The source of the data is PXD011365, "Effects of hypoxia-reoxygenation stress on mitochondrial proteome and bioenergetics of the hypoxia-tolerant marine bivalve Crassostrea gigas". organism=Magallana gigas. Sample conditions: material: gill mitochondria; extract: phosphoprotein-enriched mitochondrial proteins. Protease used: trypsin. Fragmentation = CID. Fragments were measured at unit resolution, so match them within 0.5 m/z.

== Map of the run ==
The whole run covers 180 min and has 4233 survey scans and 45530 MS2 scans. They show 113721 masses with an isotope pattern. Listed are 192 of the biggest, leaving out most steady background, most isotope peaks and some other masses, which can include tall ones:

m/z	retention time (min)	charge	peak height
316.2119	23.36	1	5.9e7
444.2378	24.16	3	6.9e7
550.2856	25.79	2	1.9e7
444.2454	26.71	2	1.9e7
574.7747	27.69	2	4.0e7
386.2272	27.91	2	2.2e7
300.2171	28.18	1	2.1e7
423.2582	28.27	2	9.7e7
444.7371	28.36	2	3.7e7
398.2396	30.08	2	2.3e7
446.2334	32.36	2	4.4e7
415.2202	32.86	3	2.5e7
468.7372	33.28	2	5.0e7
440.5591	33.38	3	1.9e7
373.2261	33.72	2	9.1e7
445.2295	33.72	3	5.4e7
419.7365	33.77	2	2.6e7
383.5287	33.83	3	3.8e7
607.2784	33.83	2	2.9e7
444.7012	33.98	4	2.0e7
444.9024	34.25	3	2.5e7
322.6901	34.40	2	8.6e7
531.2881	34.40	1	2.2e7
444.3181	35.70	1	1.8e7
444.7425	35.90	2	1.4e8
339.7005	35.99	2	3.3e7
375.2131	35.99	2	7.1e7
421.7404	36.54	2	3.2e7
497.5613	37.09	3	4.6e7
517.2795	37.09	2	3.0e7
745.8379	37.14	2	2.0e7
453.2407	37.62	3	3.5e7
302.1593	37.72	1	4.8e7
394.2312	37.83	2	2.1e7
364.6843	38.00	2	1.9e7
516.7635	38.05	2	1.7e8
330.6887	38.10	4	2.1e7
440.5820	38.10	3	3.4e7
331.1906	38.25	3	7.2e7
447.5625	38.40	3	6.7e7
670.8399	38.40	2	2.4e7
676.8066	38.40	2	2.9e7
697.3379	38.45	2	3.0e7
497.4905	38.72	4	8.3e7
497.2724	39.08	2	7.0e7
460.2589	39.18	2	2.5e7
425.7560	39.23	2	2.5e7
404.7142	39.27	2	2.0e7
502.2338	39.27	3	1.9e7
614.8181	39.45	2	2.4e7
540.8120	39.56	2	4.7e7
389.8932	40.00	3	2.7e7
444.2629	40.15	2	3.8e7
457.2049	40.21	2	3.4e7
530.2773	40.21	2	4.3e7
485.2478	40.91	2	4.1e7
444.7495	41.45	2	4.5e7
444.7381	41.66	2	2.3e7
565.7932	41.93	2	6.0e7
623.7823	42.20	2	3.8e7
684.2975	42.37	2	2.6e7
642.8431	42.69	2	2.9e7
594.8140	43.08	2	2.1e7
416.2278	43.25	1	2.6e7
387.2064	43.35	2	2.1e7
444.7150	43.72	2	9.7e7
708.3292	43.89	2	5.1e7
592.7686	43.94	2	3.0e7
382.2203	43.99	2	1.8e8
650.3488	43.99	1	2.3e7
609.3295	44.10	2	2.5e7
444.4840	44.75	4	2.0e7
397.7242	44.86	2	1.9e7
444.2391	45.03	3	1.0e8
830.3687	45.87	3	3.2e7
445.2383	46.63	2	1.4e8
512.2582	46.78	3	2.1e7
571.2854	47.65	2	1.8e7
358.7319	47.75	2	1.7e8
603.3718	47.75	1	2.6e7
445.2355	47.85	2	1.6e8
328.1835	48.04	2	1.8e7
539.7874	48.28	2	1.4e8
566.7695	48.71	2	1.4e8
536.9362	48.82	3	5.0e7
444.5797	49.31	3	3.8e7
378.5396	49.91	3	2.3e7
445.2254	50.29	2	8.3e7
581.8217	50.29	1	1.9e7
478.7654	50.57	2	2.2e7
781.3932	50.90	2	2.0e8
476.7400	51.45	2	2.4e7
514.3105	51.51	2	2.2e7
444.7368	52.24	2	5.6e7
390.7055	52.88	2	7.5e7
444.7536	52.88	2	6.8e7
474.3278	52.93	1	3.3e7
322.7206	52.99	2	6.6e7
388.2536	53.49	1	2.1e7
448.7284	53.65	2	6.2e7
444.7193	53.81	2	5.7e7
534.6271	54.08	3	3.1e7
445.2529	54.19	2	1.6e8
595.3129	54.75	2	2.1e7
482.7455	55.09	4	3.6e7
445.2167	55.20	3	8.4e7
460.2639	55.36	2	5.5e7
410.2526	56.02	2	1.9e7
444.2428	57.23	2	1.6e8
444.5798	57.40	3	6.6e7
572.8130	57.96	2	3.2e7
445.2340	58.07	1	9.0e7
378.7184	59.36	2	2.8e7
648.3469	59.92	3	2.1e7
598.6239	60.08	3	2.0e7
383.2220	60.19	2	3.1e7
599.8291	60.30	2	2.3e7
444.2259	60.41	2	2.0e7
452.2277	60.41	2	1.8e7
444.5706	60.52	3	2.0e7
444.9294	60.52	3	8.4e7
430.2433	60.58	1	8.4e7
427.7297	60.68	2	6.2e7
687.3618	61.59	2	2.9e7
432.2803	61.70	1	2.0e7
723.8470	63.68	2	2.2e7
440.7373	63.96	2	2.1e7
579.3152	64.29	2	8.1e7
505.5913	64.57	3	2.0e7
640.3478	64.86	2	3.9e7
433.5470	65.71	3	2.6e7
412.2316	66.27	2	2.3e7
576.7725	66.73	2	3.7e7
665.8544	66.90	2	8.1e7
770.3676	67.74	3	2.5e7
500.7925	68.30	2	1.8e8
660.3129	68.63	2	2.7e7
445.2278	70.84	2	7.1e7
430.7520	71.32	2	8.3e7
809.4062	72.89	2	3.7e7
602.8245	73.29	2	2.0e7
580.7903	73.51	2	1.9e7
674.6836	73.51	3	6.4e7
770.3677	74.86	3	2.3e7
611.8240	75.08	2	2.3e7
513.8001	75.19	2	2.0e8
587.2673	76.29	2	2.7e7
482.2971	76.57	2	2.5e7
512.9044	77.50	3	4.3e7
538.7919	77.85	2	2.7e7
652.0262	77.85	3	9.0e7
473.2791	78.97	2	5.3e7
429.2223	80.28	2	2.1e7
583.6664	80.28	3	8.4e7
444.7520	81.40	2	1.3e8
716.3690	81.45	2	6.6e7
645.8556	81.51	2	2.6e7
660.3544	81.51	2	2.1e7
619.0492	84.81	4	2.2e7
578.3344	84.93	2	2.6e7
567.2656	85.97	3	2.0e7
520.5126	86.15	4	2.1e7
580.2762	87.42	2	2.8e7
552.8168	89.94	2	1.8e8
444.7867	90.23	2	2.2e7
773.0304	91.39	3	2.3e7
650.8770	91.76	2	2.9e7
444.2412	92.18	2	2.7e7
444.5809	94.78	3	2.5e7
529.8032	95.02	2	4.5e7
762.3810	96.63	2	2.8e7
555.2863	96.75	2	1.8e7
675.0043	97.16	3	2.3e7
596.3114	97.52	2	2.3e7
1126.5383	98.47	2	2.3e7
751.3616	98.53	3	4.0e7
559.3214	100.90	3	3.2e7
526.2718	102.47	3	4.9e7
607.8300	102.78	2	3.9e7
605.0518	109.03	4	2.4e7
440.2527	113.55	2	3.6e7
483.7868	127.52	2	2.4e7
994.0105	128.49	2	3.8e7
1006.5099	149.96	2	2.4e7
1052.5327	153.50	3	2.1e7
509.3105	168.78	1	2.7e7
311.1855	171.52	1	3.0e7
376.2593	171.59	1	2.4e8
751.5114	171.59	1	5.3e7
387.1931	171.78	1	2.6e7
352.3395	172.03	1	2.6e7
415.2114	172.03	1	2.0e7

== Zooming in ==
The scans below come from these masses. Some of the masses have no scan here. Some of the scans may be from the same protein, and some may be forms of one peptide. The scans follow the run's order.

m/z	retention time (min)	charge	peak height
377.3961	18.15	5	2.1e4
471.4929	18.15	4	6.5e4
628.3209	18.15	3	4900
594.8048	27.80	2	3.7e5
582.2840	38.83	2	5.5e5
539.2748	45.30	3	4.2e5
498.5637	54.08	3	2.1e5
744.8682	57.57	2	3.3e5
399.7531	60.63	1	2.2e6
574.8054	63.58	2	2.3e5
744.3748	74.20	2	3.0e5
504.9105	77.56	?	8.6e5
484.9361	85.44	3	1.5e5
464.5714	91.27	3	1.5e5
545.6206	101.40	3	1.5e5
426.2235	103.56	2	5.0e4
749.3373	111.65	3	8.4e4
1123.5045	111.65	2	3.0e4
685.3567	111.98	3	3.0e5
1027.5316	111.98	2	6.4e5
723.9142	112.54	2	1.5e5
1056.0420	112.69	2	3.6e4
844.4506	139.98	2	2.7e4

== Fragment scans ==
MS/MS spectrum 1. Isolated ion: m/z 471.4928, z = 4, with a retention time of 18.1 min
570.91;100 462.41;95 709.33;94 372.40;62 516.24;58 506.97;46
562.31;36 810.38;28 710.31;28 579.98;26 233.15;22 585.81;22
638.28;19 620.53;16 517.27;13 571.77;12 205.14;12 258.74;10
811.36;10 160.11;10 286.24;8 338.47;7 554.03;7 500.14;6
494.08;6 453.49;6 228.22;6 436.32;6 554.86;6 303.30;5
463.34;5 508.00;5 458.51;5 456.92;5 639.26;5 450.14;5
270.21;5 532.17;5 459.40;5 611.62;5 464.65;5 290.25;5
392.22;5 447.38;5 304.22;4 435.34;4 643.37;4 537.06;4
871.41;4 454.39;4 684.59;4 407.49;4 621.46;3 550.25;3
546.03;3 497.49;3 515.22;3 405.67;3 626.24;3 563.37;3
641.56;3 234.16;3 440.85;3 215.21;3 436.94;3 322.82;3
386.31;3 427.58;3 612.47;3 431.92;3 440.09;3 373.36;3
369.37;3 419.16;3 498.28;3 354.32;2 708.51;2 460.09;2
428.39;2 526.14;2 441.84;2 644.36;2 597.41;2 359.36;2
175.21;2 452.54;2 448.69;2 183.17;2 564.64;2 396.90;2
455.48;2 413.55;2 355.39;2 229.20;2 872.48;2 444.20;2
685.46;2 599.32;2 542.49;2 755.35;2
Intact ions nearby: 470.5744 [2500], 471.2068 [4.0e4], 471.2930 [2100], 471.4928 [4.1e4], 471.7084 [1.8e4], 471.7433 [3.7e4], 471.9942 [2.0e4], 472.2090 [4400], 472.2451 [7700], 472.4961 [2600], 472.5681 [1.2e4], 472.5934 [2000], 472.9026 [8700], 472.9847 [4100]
Leading candidate: KQEEKVEPGDVKPEDR (confident, 99%)
Protein: Mitochondria-eating protein C-terminal domain-containing protein (A0A8W8KIX9, Magallana gigas)
Fragment assignments: [(175.21, "y1"), (290.25, "y2"), (386.31, "b3"), (419.16, "y3"), (506.97, "y9^2"), (515.22, "b4"), (516.24, "y4"), (517.27, "y4+i"), (570.91, "b10^2"), (585.81, "y15^3"), (620.53, "b11^2"), (643.37, "b5"), (871.41, "b7"), (872.48, "b7+i")]

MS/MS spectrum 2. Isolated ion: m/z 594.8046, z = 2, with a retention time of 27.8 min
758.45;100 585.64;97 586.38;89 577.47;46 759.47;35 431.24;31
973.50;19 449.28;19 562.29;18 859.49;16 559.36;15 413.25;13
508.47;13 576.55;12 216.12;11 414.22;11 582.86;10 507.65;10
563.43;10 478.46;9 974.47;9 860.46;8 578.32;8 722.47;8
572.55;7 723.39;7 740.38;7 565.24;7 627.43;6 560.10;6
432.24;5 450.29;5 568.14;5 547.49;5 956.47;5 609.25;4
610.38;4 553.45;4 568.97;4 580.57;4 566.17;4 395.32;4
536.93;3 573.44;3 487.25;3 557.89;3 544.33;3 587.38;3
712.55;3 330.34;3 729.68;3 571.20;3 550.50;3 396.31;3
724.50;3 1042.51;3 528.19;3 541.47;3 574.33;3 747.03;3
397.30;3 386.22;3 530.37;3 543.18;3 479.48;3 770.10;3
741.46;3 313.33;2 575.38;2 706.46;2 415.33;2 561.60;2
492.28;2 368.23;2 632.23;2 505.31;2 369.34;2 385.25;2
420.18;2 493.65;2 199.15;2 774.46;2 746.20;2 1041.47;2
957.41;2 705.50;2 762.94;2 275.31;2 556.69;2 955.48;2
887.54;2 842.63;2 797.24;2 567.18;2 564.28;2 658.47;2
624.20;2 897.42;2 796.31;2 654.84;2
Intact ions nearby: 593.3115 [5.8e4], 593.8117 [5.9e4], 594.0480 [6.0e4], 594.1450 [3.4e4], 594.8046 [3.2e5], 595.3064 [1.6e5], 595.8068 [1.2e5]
Leading candidate: no confident match

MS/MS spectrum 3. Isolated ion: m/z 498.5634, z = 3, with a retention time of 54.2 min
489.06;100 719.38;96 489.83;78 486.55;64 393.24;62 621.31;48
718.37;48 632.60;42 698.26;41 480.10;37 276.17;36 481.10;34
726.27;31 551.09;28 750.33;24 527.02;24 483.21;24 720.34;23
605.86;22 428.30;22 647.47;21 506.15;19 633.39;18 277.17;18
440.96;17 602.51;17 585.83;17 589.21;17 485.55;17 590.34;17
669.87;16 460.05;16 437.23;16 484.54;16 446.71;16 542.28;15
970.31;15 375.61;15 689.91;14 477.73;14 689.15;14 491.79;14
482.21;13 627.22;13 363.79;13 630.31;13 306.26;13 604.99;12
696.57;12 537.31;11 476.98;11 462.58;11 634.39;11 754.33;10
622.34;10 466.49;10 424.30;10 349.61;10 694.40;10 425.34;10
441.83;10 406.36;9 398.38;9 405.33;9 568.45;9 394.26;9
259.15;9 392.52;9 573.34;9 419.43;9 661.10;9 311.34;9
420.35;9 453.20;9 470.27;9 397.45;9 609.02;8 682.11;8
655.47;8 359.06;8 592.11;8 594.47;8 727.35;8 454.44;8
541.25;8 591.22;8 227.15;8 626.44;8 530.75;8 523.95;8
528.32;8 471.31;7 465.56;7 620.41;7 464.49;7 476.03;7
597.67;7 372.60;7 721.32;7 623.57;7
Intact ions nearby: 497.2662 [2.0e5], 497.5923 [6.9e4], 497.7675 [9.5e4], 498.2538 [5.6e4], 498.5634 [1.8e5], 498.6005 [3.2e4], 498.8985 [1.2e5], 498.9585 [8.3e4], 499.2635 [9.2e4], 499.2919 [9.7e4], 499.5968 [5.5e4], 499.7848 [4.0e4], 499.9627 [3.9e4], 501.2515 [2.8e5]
Leading candidate: EKEEEVEDLSMR (probable, 90%)
Protein: Mitochondria-eating protein C-terminal domain-containing protein (A0A8W8KIX9, Magallana gigas)
Fragment assignments: [(306.26, "y2"), (372.60, "b6^2"), (375.61, "y6^2"), (393.24, "y3"), (394.26, "y3+i"), (437.23, "b7^2"), (506.15, "y4"), (621.31, "y5"), (622.34, "y5+i"), (627.22, "b5-H2O"), (750.33, "y6")]

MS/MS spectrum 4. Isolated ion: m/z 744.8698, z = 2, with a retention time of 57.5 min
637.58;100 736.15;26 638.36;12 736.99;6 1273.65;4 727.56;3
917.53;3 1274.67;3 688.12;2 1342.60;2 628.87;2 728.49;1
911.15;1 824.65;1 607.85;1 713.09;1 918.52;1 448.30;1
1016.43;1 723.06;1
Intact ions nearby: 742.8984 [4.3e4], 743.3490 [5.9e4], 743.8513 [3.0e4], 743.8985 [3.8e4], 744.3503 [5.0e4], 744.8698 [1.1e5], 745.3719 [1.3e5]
Leading candidate: NTPC[+57.0215]VNNQLMAVK (confident, 99%)
Protein: Large ribosomal subunit protein uL30m (A0A8W8LCD5, Magallana gigas)
Fragment assignments: [(448.30, "y4"), (637.58, "y11^2"), (688.12, "y12^2"), (736.15, "parent-H2O^2"), (917.53, "y8"), (918.52, "y8+i"), (1273.65, "y11"), (1274.67, "y11+i"), (1342.60, "b12")]

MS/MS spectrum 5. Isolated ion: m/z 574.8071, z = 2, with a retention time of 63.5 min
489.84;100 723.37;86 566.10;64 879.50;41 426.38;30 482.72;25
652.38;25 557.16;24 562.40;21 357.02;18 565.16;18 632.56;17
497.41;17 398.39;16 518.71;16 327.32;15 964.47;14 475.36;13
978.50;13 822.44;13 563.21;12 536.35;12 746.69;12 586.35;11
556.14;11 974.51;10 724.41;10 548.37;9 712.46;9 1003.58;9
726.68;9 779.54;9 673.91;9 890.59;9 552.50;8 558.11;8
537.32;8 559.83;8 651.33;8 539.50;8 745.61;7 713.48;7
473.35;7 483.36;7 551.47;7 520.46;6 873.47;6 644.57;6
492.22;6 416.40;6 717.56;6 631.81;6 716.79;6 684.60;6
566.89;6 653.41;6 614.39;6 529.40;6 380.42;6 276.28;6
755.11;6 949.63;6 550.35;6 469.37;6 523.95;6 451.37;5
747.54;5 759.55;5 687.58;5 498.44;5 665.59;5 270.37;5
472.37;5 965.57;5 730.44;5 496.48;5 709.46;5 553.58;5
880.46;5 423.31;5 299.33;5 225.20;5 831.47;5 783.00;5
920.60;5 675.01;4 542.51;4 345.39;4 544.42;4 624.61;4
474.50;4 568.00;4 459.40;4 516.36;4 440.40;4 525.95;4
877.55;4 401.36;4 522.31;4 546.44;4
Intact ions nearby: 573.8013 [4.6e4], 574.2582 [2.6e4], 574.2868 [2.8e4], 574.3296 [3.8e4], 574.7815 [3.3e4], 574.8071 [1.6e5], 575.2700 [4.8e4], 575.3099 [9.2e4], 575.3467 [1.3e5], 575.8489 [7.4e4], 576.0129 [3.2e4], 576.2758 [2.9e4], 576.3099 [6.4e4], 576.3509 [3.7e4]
Leading candidate: AVVGVADNFTR (confident, 99%)
Protein: Peroxisomal membrane protein PEX13 (CGI_10015570, K1PNM8, Magallana gigas)
Fragment assignments: [(270.37, "b3"), (276.28, "y2"), (299.33, "a4"), (327.32, "b4"), (423.31, "y3"), (426.38, "b5"), (489.84, "y9^2"), (497.41, "b6"), (498.44, "b6+i"), (537.32, "y4"), (566.10, "parent-H2O^2"), (652.38, "y5"), (653.41, "y5+i"), (709.46, "b8-NH3"), (723.37, "y6"), (724.41, "y6+i"), (822.44, "y7"), (873.47, "b9"), (879.50, "y8"), (880.46, "y8+i"), (974.51, "b10"), (978.50, "y9")]

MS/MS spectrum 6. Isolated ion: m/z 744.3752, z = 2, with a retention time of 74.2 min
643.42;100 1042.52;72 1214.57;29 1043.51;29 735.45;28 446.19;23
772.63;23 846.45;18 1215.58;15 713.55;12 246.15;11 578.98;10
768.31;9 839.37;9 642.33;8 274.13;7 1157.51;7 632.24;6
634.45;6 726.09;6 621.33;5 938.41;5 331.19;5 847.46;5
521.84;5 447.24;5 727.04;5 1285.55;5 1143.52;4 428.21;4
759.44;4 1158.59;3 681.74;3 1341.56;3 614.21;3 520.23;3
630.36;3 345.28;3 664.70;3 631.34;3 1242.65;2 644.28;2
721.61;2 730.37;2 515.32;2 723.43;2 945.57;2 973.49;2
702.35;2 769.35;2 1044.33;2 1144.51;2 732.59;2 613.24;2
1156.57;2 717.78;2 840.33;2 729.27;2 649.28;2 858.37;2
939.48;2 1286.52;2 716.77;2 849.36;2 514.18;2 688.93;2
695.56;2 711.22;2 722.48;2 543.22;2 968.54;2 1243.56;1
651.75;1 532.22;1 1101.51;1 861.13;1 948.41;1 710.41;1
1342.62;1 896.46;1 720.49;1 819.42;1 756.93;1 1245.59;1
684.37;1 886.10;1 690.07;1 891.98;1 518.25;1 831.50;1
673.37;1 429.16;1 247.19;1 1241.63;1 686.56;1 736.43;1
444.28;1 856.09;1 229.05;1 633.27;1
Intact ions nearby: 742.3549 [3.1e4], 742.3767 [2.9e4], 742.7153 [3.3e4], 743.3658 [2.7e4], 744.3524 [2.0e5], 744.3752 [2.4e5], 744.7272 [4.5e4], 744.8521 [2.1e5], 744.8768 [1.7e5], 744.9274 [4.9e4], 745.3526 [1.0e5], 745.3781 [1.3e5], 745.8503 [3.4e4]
Leading candidate: C[+57.0215]IGDPVSEDAVVVK (confident, 99%)
Protein: fatty acid amide hydrolase (A0A8W8MS98, Magallana gigas)
Fragment assignments: [(246.15, "y2 or a2"), (274.13, "b2"), (331.19, "b3"), (345.28, "y3"), (428.21, "b4-H2O"), (429.16, "b4-H2O+i"), (446.19, "b4"), (447.24, "b4+i"), (521.84, "y10^2"), (614.21, "a6"), (630.36, "y6"), (642.33, "b6"), (735.45, "parent-H2O^2"), (759.44, "y7"), (846.45, "y8"), (847.46, "y8+i"), (945.57, "y9"), (973.49, "b9"), (1042.52, "y10"), (1043.51, "y10+i"), (1143.52, "b11"), (1144.51, "b11+i"), (1157.51, "y11"), (1158.59, "y11+i"), (1214.57, "y12"), (1215.58, "y12+i"), (1242.65, "b12"), (1243.56, "b12+i"), (1341.56, "b13"), (1342.62, "b13+i")]

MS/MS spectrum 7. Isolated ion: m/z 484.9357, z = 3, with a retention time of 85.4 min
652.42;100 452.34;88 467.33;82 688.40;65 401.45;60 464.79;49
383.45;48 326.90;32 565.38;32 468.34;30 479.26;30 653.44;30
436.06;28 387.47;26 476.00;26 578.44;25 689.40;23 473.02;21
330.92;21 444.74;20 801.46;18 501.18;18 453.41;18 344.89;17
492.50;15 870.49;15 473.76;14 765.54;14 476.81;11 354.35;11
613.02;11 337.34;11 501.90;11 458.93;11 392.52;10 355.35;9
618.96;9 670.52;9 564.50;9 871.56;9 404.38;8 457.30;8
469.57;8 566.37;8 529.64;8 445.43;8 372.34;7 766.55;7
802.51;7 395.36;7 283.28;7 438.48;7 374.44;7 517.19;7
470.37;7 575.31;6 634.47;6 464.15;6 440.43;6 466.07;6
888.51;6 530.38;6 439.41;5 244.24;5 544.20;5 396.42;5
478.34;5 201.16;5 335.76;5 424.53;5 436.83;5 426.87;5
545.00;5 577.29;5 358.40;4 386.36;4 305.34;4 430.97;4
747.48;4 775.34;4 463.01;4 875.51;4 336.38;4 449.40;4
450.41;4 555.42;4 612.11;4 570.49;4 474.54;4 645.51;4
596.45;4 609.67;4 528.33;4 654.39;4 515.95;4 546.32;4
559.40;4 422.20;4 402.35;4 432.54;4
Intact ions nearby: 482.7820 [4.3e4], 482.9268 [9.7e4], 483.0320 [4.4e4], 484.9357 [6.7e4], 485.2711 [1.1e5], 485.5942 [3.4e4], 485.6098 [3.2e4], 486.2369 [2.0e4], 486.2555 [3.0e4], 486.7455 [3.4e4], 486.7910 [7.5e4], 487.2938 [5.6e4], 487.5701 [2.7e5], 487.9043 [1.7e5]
Leading candidate: SEKETLISLGFTK (confident, 99%)
Protein: Large ribosomal subunit protein uL30m (A0A8W8LCD5, Magallana gigas)
Fragment assignments: [(326.90, "y6^2"), (344.89, "b6^2"), (383.45, "y7^2"), (395.36, "y3"), (401.45, "b7^2"), (444.74, "b8^2"), (452.34, "y4"), (453.41, "y4+i"), (479.26, "parent-H2O^3"), (492.50, "b9-H2O^2"), (501.18, "b9^2"), (565.38, "y5"), (566.37, "y5+i"), (575.31, "b5"), (618.96, "y11^2"), (652.42, "y6"), (653.44, "y6+i"), (688.40, "b6"), (689.40, "b6+i"), (765.54, "y7"), (766.55, "y7+i"), (801.46, "b7"), (802.51, "b7+i"), (870.49, "b8-H2O"), (871.56, "b8-H2O+i"), (888.51, "b8")]

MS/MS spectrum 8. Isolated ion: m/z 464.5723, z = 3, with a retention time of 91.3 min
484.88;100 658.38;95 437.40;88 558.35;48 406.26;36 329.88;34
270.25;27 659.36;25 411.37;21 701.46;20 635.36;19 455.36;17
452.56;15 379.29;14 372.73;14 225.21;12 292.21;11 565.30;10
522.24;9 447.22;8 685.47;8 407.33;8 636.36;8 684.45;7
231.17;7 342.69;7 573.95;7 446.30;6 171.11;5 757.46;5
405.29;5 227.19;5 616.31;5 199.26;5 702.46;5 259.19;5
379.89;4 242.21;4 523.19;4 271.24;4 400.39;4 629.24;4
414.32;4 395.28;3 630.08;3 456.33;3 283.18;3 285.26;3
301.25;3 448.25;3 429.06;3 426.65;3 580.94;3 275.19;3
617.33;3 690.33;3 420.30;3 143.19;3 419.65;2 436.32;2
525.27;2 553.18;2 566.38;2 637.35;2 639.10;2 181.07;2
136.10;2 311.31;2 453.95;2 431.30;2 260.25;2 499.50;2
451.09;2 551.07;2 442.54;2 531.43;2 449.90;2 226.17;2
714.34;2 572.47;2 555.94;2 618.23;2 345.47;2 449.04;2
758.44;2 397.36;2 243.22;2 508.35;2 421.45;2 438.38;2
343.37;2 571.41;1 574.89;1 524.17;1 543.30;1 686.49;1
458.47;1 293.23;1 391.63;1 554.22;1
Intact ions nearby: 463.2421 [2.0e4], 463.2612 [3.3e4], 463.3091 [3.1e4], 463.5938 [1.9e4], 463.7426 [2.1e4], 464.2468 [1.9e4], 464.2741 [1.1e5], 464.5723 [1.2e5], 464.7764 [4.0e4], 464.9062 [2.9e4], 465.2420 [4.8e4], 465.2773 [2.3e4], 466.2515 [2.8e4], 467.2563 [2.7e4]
Leading candidate: unassigned

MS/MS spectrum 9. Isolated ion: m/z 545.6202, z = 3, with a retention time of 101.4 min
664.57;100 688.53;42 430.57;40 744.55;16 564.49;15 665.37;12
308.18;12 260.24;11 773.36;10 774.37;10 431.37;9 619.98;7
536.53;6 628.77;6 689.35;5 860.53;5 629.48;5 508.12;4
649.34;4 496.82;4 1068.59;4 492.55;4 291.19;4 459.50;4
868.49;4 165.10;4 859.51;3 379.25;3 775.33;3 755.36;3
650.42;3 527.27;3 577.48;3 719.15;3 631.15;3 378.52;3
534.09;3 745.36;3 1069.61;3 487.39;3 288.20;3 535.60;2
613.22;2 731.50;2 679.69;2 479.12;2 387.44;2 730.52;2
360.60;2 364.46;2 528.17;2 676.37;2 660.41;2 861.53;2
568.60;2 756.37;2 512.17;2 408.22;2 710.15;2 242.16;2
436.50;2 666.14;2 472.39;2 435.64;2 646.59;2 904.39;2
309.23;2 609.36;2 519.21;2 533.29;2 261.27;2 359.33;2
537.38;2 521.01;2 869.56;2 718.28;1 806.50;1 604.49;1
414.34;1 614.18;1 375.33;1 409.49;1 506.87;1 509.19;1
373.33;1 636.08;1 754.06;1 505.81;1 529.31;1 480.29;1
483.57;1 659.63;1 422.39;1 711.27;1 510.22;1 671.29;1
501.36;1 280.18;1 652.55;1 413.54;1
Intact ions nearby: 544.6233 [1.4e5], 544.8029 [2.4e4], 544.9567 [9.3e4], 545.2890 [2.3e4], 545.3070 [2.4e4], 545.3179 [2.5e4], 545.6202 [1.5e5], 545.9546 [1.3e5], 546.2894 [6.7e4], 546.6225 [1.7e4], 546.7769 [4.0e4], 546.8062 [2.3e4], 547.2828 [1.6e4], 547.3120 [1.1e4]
Leading candidate: FC[+57.0215]AEPLSVIKDDLK (confident, 99%)
Protein: Novel STAND NTPase 3 domain-containing protein (A0A8W8N0F9, Magallana gigas)
Fragment assignments: [(260.24, "y2"), (308.18, "b2"), (379.25, "b3"), (459.50, "y8^2"), (508.12, "b4"), (509.19, "b4+i"), (564.49, "y10^2 or b10-H2O^2"), (631.15, "b11^2"), (664.57, "y12^2"), (688.53, "b12^2"), (731.50, "y6"), (744.55, "y13^2")]

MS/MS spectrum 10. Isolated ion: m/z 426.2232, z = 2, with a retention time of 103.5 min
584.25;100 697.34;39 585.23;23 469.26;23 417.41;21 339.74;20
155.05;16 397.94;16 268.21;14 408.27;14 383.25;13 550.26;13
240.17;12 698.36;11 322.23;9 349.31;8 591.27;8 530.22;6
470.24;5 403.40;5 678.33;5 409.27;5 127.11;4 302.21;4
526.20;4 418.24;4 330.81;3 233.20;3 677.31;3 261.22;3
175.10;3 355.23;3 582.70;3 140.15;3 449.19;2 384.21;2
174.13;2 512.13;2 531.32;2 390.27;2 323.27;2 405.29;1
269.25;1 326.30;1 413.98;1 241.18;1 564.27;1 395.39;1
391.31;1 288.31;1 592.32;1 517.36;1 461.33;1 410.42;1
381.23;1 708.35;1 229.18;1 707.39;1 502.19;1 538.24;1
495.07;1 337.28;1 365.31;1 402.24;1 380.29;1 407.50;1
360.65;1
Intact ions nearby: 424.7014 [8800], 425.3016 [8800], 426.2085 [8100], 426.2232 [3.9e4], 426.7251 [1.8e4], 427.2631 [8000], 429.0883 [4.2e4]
Leading candidate: GPIDFFR (confident, 99%)
Protein: GTP-binding protein RAD (CGI_10009856, K1RC12, Magallana gigas)
Fragment assignments: [(127.11, "a2"), (155.05, "b2"), (175.10, "y1"), (240.17, "a3"), (268.21, "b3"), (322.23, "y2"), (349.31, "y5^2"), (355.23, "a4"), (383.25, "b4"), (384.21, "b4+i"), (397.94, "y6^2"), (417.41, "parent-H2O^2"), (469.26, "y3"), (470.24, "y3+i"), (530.22, "b5"), (531.32, "b5+i"), (584.25, "y4"), (585.23, "y4+i"), (677.31, "b6"), (697.34, "y5"), (698.36, "y5+i")]

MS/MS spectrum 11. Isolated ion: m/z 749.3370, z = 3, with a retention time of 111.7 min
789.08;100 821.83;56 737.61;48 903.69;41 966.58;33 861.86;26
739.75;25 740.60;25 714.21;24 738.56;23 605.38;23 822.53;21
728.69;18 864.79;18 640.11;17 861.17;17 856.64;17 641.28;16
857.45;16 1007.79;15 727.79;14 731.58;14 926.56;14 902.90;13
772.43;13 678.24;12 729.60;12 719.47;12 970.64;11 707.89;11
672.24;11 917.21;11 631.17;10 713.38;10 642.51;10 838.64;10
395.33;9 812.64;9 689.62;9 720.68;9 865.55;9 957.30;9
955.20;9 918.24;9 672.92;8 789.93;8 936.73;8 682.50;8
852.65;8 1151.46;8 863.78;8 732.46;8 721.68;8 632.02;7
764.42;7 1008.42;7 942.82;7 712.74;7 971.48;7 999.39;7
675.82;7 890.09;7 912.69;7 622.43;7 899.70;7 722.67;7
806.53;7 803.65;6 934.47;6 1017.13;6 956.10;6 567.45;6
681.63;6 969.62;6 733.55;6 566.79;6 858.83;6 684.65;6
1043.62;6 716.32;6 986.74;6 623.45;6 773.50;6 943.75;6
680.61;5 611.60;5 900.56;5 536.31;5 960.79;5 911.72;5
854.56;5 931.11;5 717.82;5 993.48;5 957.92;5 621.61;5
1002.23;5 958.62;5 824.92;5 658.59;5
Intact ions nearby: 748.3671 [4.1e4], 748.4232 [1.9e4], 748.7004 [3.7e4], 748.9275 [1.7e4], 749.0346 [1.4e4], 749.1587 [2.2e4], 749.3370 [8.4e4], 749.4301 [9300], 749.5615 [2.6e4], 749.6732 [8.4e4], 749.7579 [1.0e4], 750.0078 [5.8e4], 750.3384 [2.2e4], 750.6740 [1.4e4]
Leading candidate: TNVPQTMMTFEC[+57.0215]SNPIYGR (confident, 99%)
Protein: fatty acid amide hydrolase (A0A8W8MS98, Magallana gigas)
Fragment assignments: [(395.33, "y3"), (605.38, "y5"), (672.24, "y11^2"), (719.47, "y6"), (737.61, "y12^2"), (772.43, "b7"), (773.50, "b7+i"), (806.53, "y7"), (821.83, "b14^2"), (903.69, "b8"), (926.56, "b16^2"), (966.58, "y8 or y16^2"), (1151.46, "b10")]

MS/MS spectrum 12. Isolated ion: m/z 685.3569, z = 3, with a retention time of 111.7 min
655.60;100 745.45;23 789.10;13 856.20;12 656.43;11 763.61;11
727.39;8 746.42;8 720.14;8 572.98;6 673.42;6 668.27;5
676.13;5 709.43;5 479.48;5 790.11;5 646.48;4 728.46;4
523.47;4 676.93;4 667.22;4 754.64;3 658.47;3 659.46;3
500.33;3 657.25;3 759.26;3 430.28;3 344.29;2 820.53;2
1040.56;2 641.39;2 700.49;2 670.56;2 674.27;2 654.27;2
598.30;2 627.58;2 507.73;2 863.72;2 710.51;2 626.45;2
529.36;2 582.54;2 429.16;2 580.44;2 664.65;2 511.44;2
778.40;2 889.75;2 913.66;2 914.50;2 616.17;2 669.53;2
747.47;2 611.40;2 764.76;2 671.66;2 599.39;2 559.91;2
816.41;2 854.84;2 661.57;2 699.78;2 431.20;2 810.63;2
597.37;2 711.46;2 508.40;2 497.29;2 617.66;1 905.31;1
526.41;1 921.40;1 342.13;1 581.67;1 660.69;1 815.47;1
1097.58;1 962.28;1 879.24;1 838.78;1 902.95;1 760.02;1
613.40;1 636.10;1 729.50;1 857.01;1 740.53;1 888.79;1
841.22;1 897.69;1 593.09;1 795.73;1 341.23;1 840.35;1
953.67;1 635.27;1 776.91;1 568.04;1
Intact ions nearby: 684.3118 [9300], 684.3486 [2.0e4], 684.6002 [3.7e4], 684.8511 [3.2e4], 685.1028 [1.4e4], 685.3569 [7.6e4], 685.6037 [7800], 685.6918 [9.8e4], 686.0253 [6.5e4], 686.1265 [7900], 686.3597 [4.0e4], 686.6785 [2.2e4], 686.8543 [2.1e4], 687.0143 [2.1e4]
Leading candidate: GGLTSLSEPPTGPGFGVRPDL (confident, 99%)
Protein: NADH dehydrogenase [ubiquinone] flavoprotein 2, mitochondrial (A0A8W8KH06, Magallana gigas)
Fragment assignments: [(344.29, "y3"), (500.33, "y4"), (507.73, "y10^2"), (626.45, "b14^2"), (655.60, "y13^2"), (727.39, "b8-H2O"), (745.45, "b8"), (746.42, "b8+i"), (763.61, "y15^2"), (856.20, "b18^2"), (863.72, "y17^2"), (1040.56, "b11")]

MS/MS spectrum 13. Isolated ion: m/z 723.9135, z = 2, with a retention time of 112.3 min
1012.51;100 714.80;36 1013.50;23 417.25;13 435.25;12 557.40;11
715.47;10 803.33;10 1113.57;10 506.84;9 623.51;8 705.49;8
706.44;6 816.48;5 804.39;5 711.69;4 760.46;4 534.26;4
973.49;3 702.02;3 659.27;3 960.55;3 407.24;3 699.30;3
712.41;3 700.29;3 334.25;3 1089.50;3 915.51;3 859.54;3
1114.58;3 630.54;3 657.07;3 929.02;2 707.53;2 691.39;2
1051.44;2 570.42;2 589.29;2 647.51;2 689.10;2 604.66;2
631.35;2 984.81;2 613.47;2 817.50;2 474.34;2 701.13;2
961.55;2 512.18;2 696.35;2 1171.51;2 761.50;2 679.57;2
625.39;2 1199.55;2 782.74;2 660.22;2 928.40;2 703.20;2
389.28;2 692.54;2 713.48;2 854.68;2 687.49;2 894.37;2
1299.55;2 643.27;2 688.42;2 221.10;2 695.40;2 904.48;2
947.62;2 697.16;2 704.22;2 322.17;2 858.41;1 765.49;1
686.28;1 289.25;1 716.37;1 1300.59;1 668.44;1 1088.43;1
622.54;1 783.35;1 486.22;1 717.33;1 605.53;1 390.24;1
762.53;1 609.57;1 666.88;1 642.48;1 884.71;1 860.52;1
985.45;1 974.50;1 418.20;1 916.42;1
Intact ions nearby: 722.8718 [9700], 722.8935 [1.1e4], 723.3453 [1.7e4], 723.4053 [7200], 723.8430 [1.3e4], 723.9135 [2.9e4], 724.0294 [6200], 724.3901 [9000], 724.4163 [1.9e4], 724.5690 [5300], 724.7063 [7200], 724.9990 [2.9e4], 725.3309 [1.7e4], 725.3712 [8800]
Leading candidate: YGLTPVVQDLITK (confident, 99%)
Protein: Serine/threonine-protein phosphatase 6 regulatory ankyrin repeat subunit A (CGI_10012572, K1QNR3, Magallana gigas)
Fragment assignments: [(334.25, "b3"), (407.24, "a4"), (417.25, "b4-H2O"), (418.20, "b4-H2O+i"), (435.25, "b4"), (506.84, "y9^2"), (557.40, "y10^2"), (589.29, "y5"), (613.47, "b6-H2O"), (631.35, "b6"), (699.30, "y6-H2O"), (712.41, "b7-H2O"), (713.48, "b7-H2O+i"), (714.80, "parent-H2O^2"), (816.48, "y7"), (817.50, "y7+i"), (915.51, "y8"), (916.42, "y8+i"), (973.49, "b9"), (974.50, "b9+i"), (1012.51, "y9"), (1013.50, "y9+i"), (1113.57, "y10"), (1114.58, "y10+i")]

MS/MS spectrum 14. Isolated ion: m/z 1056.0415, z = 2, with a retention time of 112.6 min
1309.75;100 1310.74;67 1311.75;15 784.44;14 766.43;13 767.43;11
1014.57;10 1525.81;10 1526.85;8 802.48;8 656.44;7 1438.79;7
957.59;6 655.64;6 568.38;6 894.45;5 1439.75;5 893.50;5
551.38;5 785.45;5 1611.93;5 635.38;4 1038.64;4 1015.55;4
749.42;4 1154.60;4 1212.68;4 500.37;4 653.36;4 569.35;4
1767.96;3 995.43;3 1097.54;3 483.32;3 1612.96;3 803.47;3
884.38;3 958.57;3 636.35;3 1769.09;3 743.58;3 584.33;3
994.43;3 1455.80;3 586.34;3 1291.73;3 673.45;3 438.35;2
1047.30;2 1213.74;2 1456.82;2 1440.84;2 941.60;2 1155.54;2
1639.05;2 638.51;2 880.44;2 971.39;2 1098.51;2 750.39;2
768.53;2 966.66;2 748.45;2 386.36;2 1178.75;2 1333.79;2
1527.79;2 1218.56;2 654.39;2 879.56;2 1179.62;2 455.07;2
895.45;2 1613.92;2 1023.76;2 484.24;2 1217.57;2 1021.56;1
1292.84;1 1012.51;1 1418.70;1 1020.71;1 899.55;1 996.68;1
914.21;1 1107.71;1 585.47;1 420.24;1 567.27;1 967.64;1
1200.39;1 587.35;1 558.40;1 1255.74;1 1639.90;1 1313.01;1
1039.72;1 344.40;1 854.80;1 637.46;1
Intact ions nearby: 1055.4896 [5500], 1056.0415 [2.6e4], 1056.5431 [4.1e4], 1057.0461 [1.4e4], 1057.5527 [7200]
Leading candidate: [+57.0215]-GGLTSLSEPPTGPGFGVRPDL (likely, 70%)
Protein: NADH dehydrogenase [ubiquinone] flavoprotein 2, mitochondrial (A0A8W8KH06, Magallana gigas), if the peptide is right
Fragment assignments: [(483.32, "y4-NH3"), (500.37, "y4"), (568.38, "b6-H2O"), (586.34, "b6"), (587.35, "b6+i"), (638.51, "y6-H2O"), (656.44, "y6"), (673.45, "b7"), (784.44, "b8-H2O"), (802.48, "b8"), (803.47, "y7"), (957.59, "y9"), (958.57, "y9+i"), (1014.57, "y10"), (1015.55, "y10+i"), (1154.60, "b12"), (1155.54, "b12+i"), (1212.68, "y12"), (1213.74, "y12+i"), (1291.73, "y13-H2O"), (1292.84, "y13-H2O+i"), (1309.75, "y13"), (1310.74, "y13+i"), (1438.79, "y14"), (1439.75, "y14+i"), (1455.80, "b15"), (1456.82, "b15+i"), (1525.81, "y15"), (1526.85, "y15+i"), (1611.93, "b17"), (1612.96, "b17+i"), (1639.05, "y16"), (1639.90, "y16+i"), (1767.96, "b18"), (1769.09, "b18+i")]

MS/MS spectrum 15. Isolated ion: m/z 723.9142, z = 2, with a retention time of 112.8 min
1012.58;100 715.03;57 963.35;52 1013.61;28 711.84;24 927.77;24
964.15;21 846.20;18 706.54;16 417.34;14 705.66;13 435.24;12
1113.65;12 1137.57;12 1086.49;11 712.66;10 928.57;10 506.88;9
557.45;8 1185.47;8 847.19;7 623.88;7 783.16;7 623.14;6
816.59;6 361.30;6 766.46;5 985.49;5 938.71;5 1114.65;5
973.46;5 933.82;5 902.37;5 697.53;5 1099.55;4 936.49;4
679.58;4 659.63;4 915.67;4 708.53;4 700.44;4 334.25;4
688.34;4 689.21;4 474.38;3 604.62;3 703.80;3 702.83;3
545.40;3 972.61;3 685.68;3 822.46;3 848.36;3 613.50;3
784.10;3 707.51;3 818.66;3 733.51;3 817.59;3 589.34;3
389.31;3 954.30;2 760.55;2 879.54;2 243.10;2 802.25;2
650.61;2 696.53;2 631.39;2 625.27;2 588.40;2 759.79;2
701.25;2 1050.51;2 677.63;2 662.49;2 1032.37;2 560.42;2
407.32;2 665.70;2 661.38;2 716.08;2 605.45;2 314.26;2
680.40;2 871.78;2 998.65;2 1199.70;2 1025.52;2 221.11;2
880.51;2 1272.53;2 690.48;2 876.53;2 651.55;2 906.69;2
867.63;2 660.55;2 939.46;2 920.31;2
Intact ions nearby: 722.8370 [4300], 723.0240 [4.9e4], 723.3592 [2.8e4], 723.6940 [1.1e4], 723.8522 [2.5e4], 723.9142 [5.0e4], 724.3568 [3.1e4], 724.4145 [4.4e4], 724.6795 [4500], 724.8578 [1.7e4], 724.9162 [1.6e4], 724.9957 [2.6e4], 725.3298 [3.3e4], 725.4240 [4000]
Same precursor as scan 13. Recurring here: that scan's b4, b6, b9, y5, y9, y9^2, y10 and y10^2.
Leading candidate: YGLTPVVQDLITK (confident, 99%)
Protein: Serine/threonine-protein phosphatase 6 regulatory ankyrin repeat subunit A (CGI_10012572, K1QNR3, Magallana gigas)
Fragment assignments: [(221.11, "b2"), (334.25, "b3"), (361.30, "y3"), (407.32, "a4"), (417.34, "b4-H2O"), (435.24, "b4"), (474.38, "y4"), (506.88, "y9^2"), (557.45, "y10^2"), (589.34, "y5"), (631.39, "b6"), (700.44, "y6-NH3"), (715.03, "parent-H2O^2"), (973.46, "b9"), (1012.58, "y9"), (1013.61, "y9+i"), (1086.49, "b10"), (1113.65, "y10"), (1114.65, "y10+i"), (1199.70, "b11")]

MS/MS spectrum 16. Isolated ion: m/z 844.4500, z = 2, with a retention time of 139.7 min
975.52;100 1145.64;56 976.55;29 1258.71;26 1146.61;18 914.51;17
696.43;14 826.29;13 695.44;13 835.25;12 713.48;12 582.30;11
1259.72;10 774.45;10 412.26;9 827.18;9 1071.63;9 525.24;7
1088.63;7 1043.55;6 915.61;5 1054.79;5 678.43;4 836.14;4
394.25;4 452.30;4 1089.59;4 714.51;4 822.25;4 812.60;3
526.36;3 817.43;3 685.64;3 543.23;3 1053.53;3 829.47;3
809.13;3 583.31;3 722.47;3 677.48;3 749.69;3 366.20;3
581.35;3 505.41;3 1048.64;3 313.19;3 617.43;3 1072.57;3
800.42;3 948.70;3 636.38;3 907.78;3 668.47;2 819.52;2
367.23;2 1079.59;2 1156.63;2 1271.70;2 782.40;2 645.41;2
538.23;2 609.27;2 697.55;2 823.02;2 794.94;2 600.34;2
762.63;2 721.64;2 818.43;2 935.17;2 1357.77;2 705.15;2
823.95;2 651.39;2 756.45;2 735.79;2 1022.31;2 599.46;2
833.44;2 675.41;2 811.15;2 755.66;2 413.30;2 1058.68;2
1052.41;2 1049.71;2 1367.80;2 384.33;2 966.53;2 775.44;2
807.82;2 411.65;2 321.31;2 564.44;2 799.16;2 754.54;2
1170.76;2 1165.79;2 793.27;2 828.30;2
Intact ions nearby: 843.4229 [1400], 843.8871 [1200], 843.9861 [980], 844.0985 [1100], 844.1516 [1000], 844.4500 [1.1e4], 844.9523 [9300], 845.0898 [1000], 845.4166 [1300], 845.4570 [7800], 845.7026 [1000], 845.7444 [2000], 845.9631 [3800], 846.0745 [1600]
Leading candidate: ENSVIGLPELMALSSK (confident, 99%)
Protein: Novel STAND NTPase 3 domain-containing protein (A0A8W8N0F9, Magallana gigas)
Fragment assignments: [(313.19, "b3-H2O"), (412.26, "b4-H2O"), (505.41, "y5"), (525.24, "b5-H2O"), (543.23, "b5"), (582.30, "b6-H2O"), (600.34, "b6"), (636.38, "y6"), (695.44, "b7-H2O"), (696.43, "b7-NH3"), (697.55, "b7-NH3+i"), (713.48, "b7"), (714.51, "b7+i"), (835.25, "parent-H2O^2"), (975.52, "y9"), (976.55, "y9+i"), (1071.63, "y10-NH3"), (1072.57, "y10-NH3+i"), (1088.63, "y10"), (1089.59, "y10+i"), (1145.64, "y11"), (1146.61, "y11+i"), (1258.71, "y12"), (1259.72, "y12+i"), (1357.77, "y13")]

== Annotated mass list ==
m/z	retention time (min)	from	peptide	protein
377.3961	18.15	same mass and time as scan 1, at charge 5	KQEEKVEPGDVKPEDR	Mitochondria-eating protein C-terminal domain-containing protein (A0A8W8KIX9)
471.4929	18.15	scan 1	KQEEKVEPGDVKPEDR	Mitochondria-eating protein C-terminal domain-containing protein (A0A8W8KIX9)
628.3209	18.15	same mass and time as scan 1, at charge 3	KQEEKVEPGDVKPEDR	Mitochondria-eating protein C-terminal domain-containing protein (A0A8W8KIX9)
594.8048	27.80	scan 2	not assigned	-
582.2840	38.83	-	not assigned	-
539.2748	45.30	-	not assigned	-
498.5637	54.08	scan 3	EKEEEVEDLSMR	Mitochondria-eating protein C-terminal domain-containing protein (A0A8W8KIX9)
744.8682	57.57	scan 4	NTPC[+57.0215]VNNQLMAVK	Large ribosomal subunit protein uL30m (A0A8W8LCD5)
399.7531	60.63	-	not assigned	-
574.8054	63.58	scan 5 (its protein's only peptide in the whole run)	AVVGVADNFTR	Peroxisomal membrane protein PEX13 (K1PNM8) (rests on one peptide)
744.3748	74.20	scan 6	C[+57.0215]IGDPVSEDAVVVK	fatty acid amide hydrolase (A0A8W8MS98)
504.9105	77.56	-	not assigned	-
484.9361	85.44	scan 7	SEKETLISLGFTK	Large ribosomal subunit protein uL30m (A0A8W8LCD5)
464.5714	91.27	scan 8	not assigned	-
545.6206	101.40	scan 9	FC[+57.0215]AEPLSVIKDDLK	Novel STAND NTPase 3 domain-containing protein (A0A8W8N0F9)
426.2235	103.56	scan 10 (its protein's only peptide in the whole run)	GPIDFFR	GTP-binding protein RAD (K1RC12) (rests on one peptide)
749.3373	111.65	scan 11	TNVPQTMMTFEC[+57.0215]SNPIYGR	fatty acid amide hydrolase (A0A8W8MS98)
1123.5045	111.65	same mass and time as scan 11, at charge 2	TNVPQTMMTFEC[+57.0215]SNPIYGR	fatty acid amide hydrolase (A0A8W8MS98)
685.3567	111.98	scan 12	GGLTSLSEPPTGPGFGVRPDL	NADH dehydrogenase [ubiquinone] flavoprotein 2, mitochondrial (A0A8W8KH06)
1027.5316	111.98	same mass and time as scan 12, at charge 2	GGLTSLSEPPTGPGFGVRPDL	NADH dehydrogenase [ubiquinone] flavoprotein 2, mitochondrial (A0A8W8KH06)
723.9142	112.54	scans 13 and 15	YGLTPVVQDLITK	Serine/threonine-protein phosphatase 6 regulatory ankyrin repeat subunit A (K1QNR3)
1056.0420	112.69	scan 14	[+57.0215]-GGLTSLSEPPTGPGFGVRPDL (uncertain)	NADH dehydrogenase [ubiquinone] flavoprotein 2, mitochondrial (A0A8W8KH06), if the peptide is right
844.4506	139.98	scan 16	ENSVIGLPELMALSSK	Novel STAND NTPase 3 domain-containing protein (A0A8W8N0F9)

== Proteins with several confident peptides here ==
- Scans 1 and 3: 2 peptides of Mitochondria-eating protein C-terminal domain-containing protein (A0A8W8KIX9, Magallana gigas). These scans cover residues 387-398 and 642-657 of its 789 residues.
- Scans 4 and 7: 2 peptides of Large ribosomal subunit protein uL30m (A0A8W8LCD5, Magallana gigas). These scans cover residues 83-95 and 109-121 of its 245 residues.
- Scans 6 and 11: 2 peptides of fatty acid amide hydrolase (A0A8W8MS98, Magallana gigas). These scans cover residues 165-178 and 191-209 of its 585 residues.
- Scans 9 and 16: 2 peptides of Novel STAND NTPase 3 domain-containing protein (A0A8W8N0F9, Magallana gigas). These scans cover residues 437-452 and 463-476 of its 648 residues.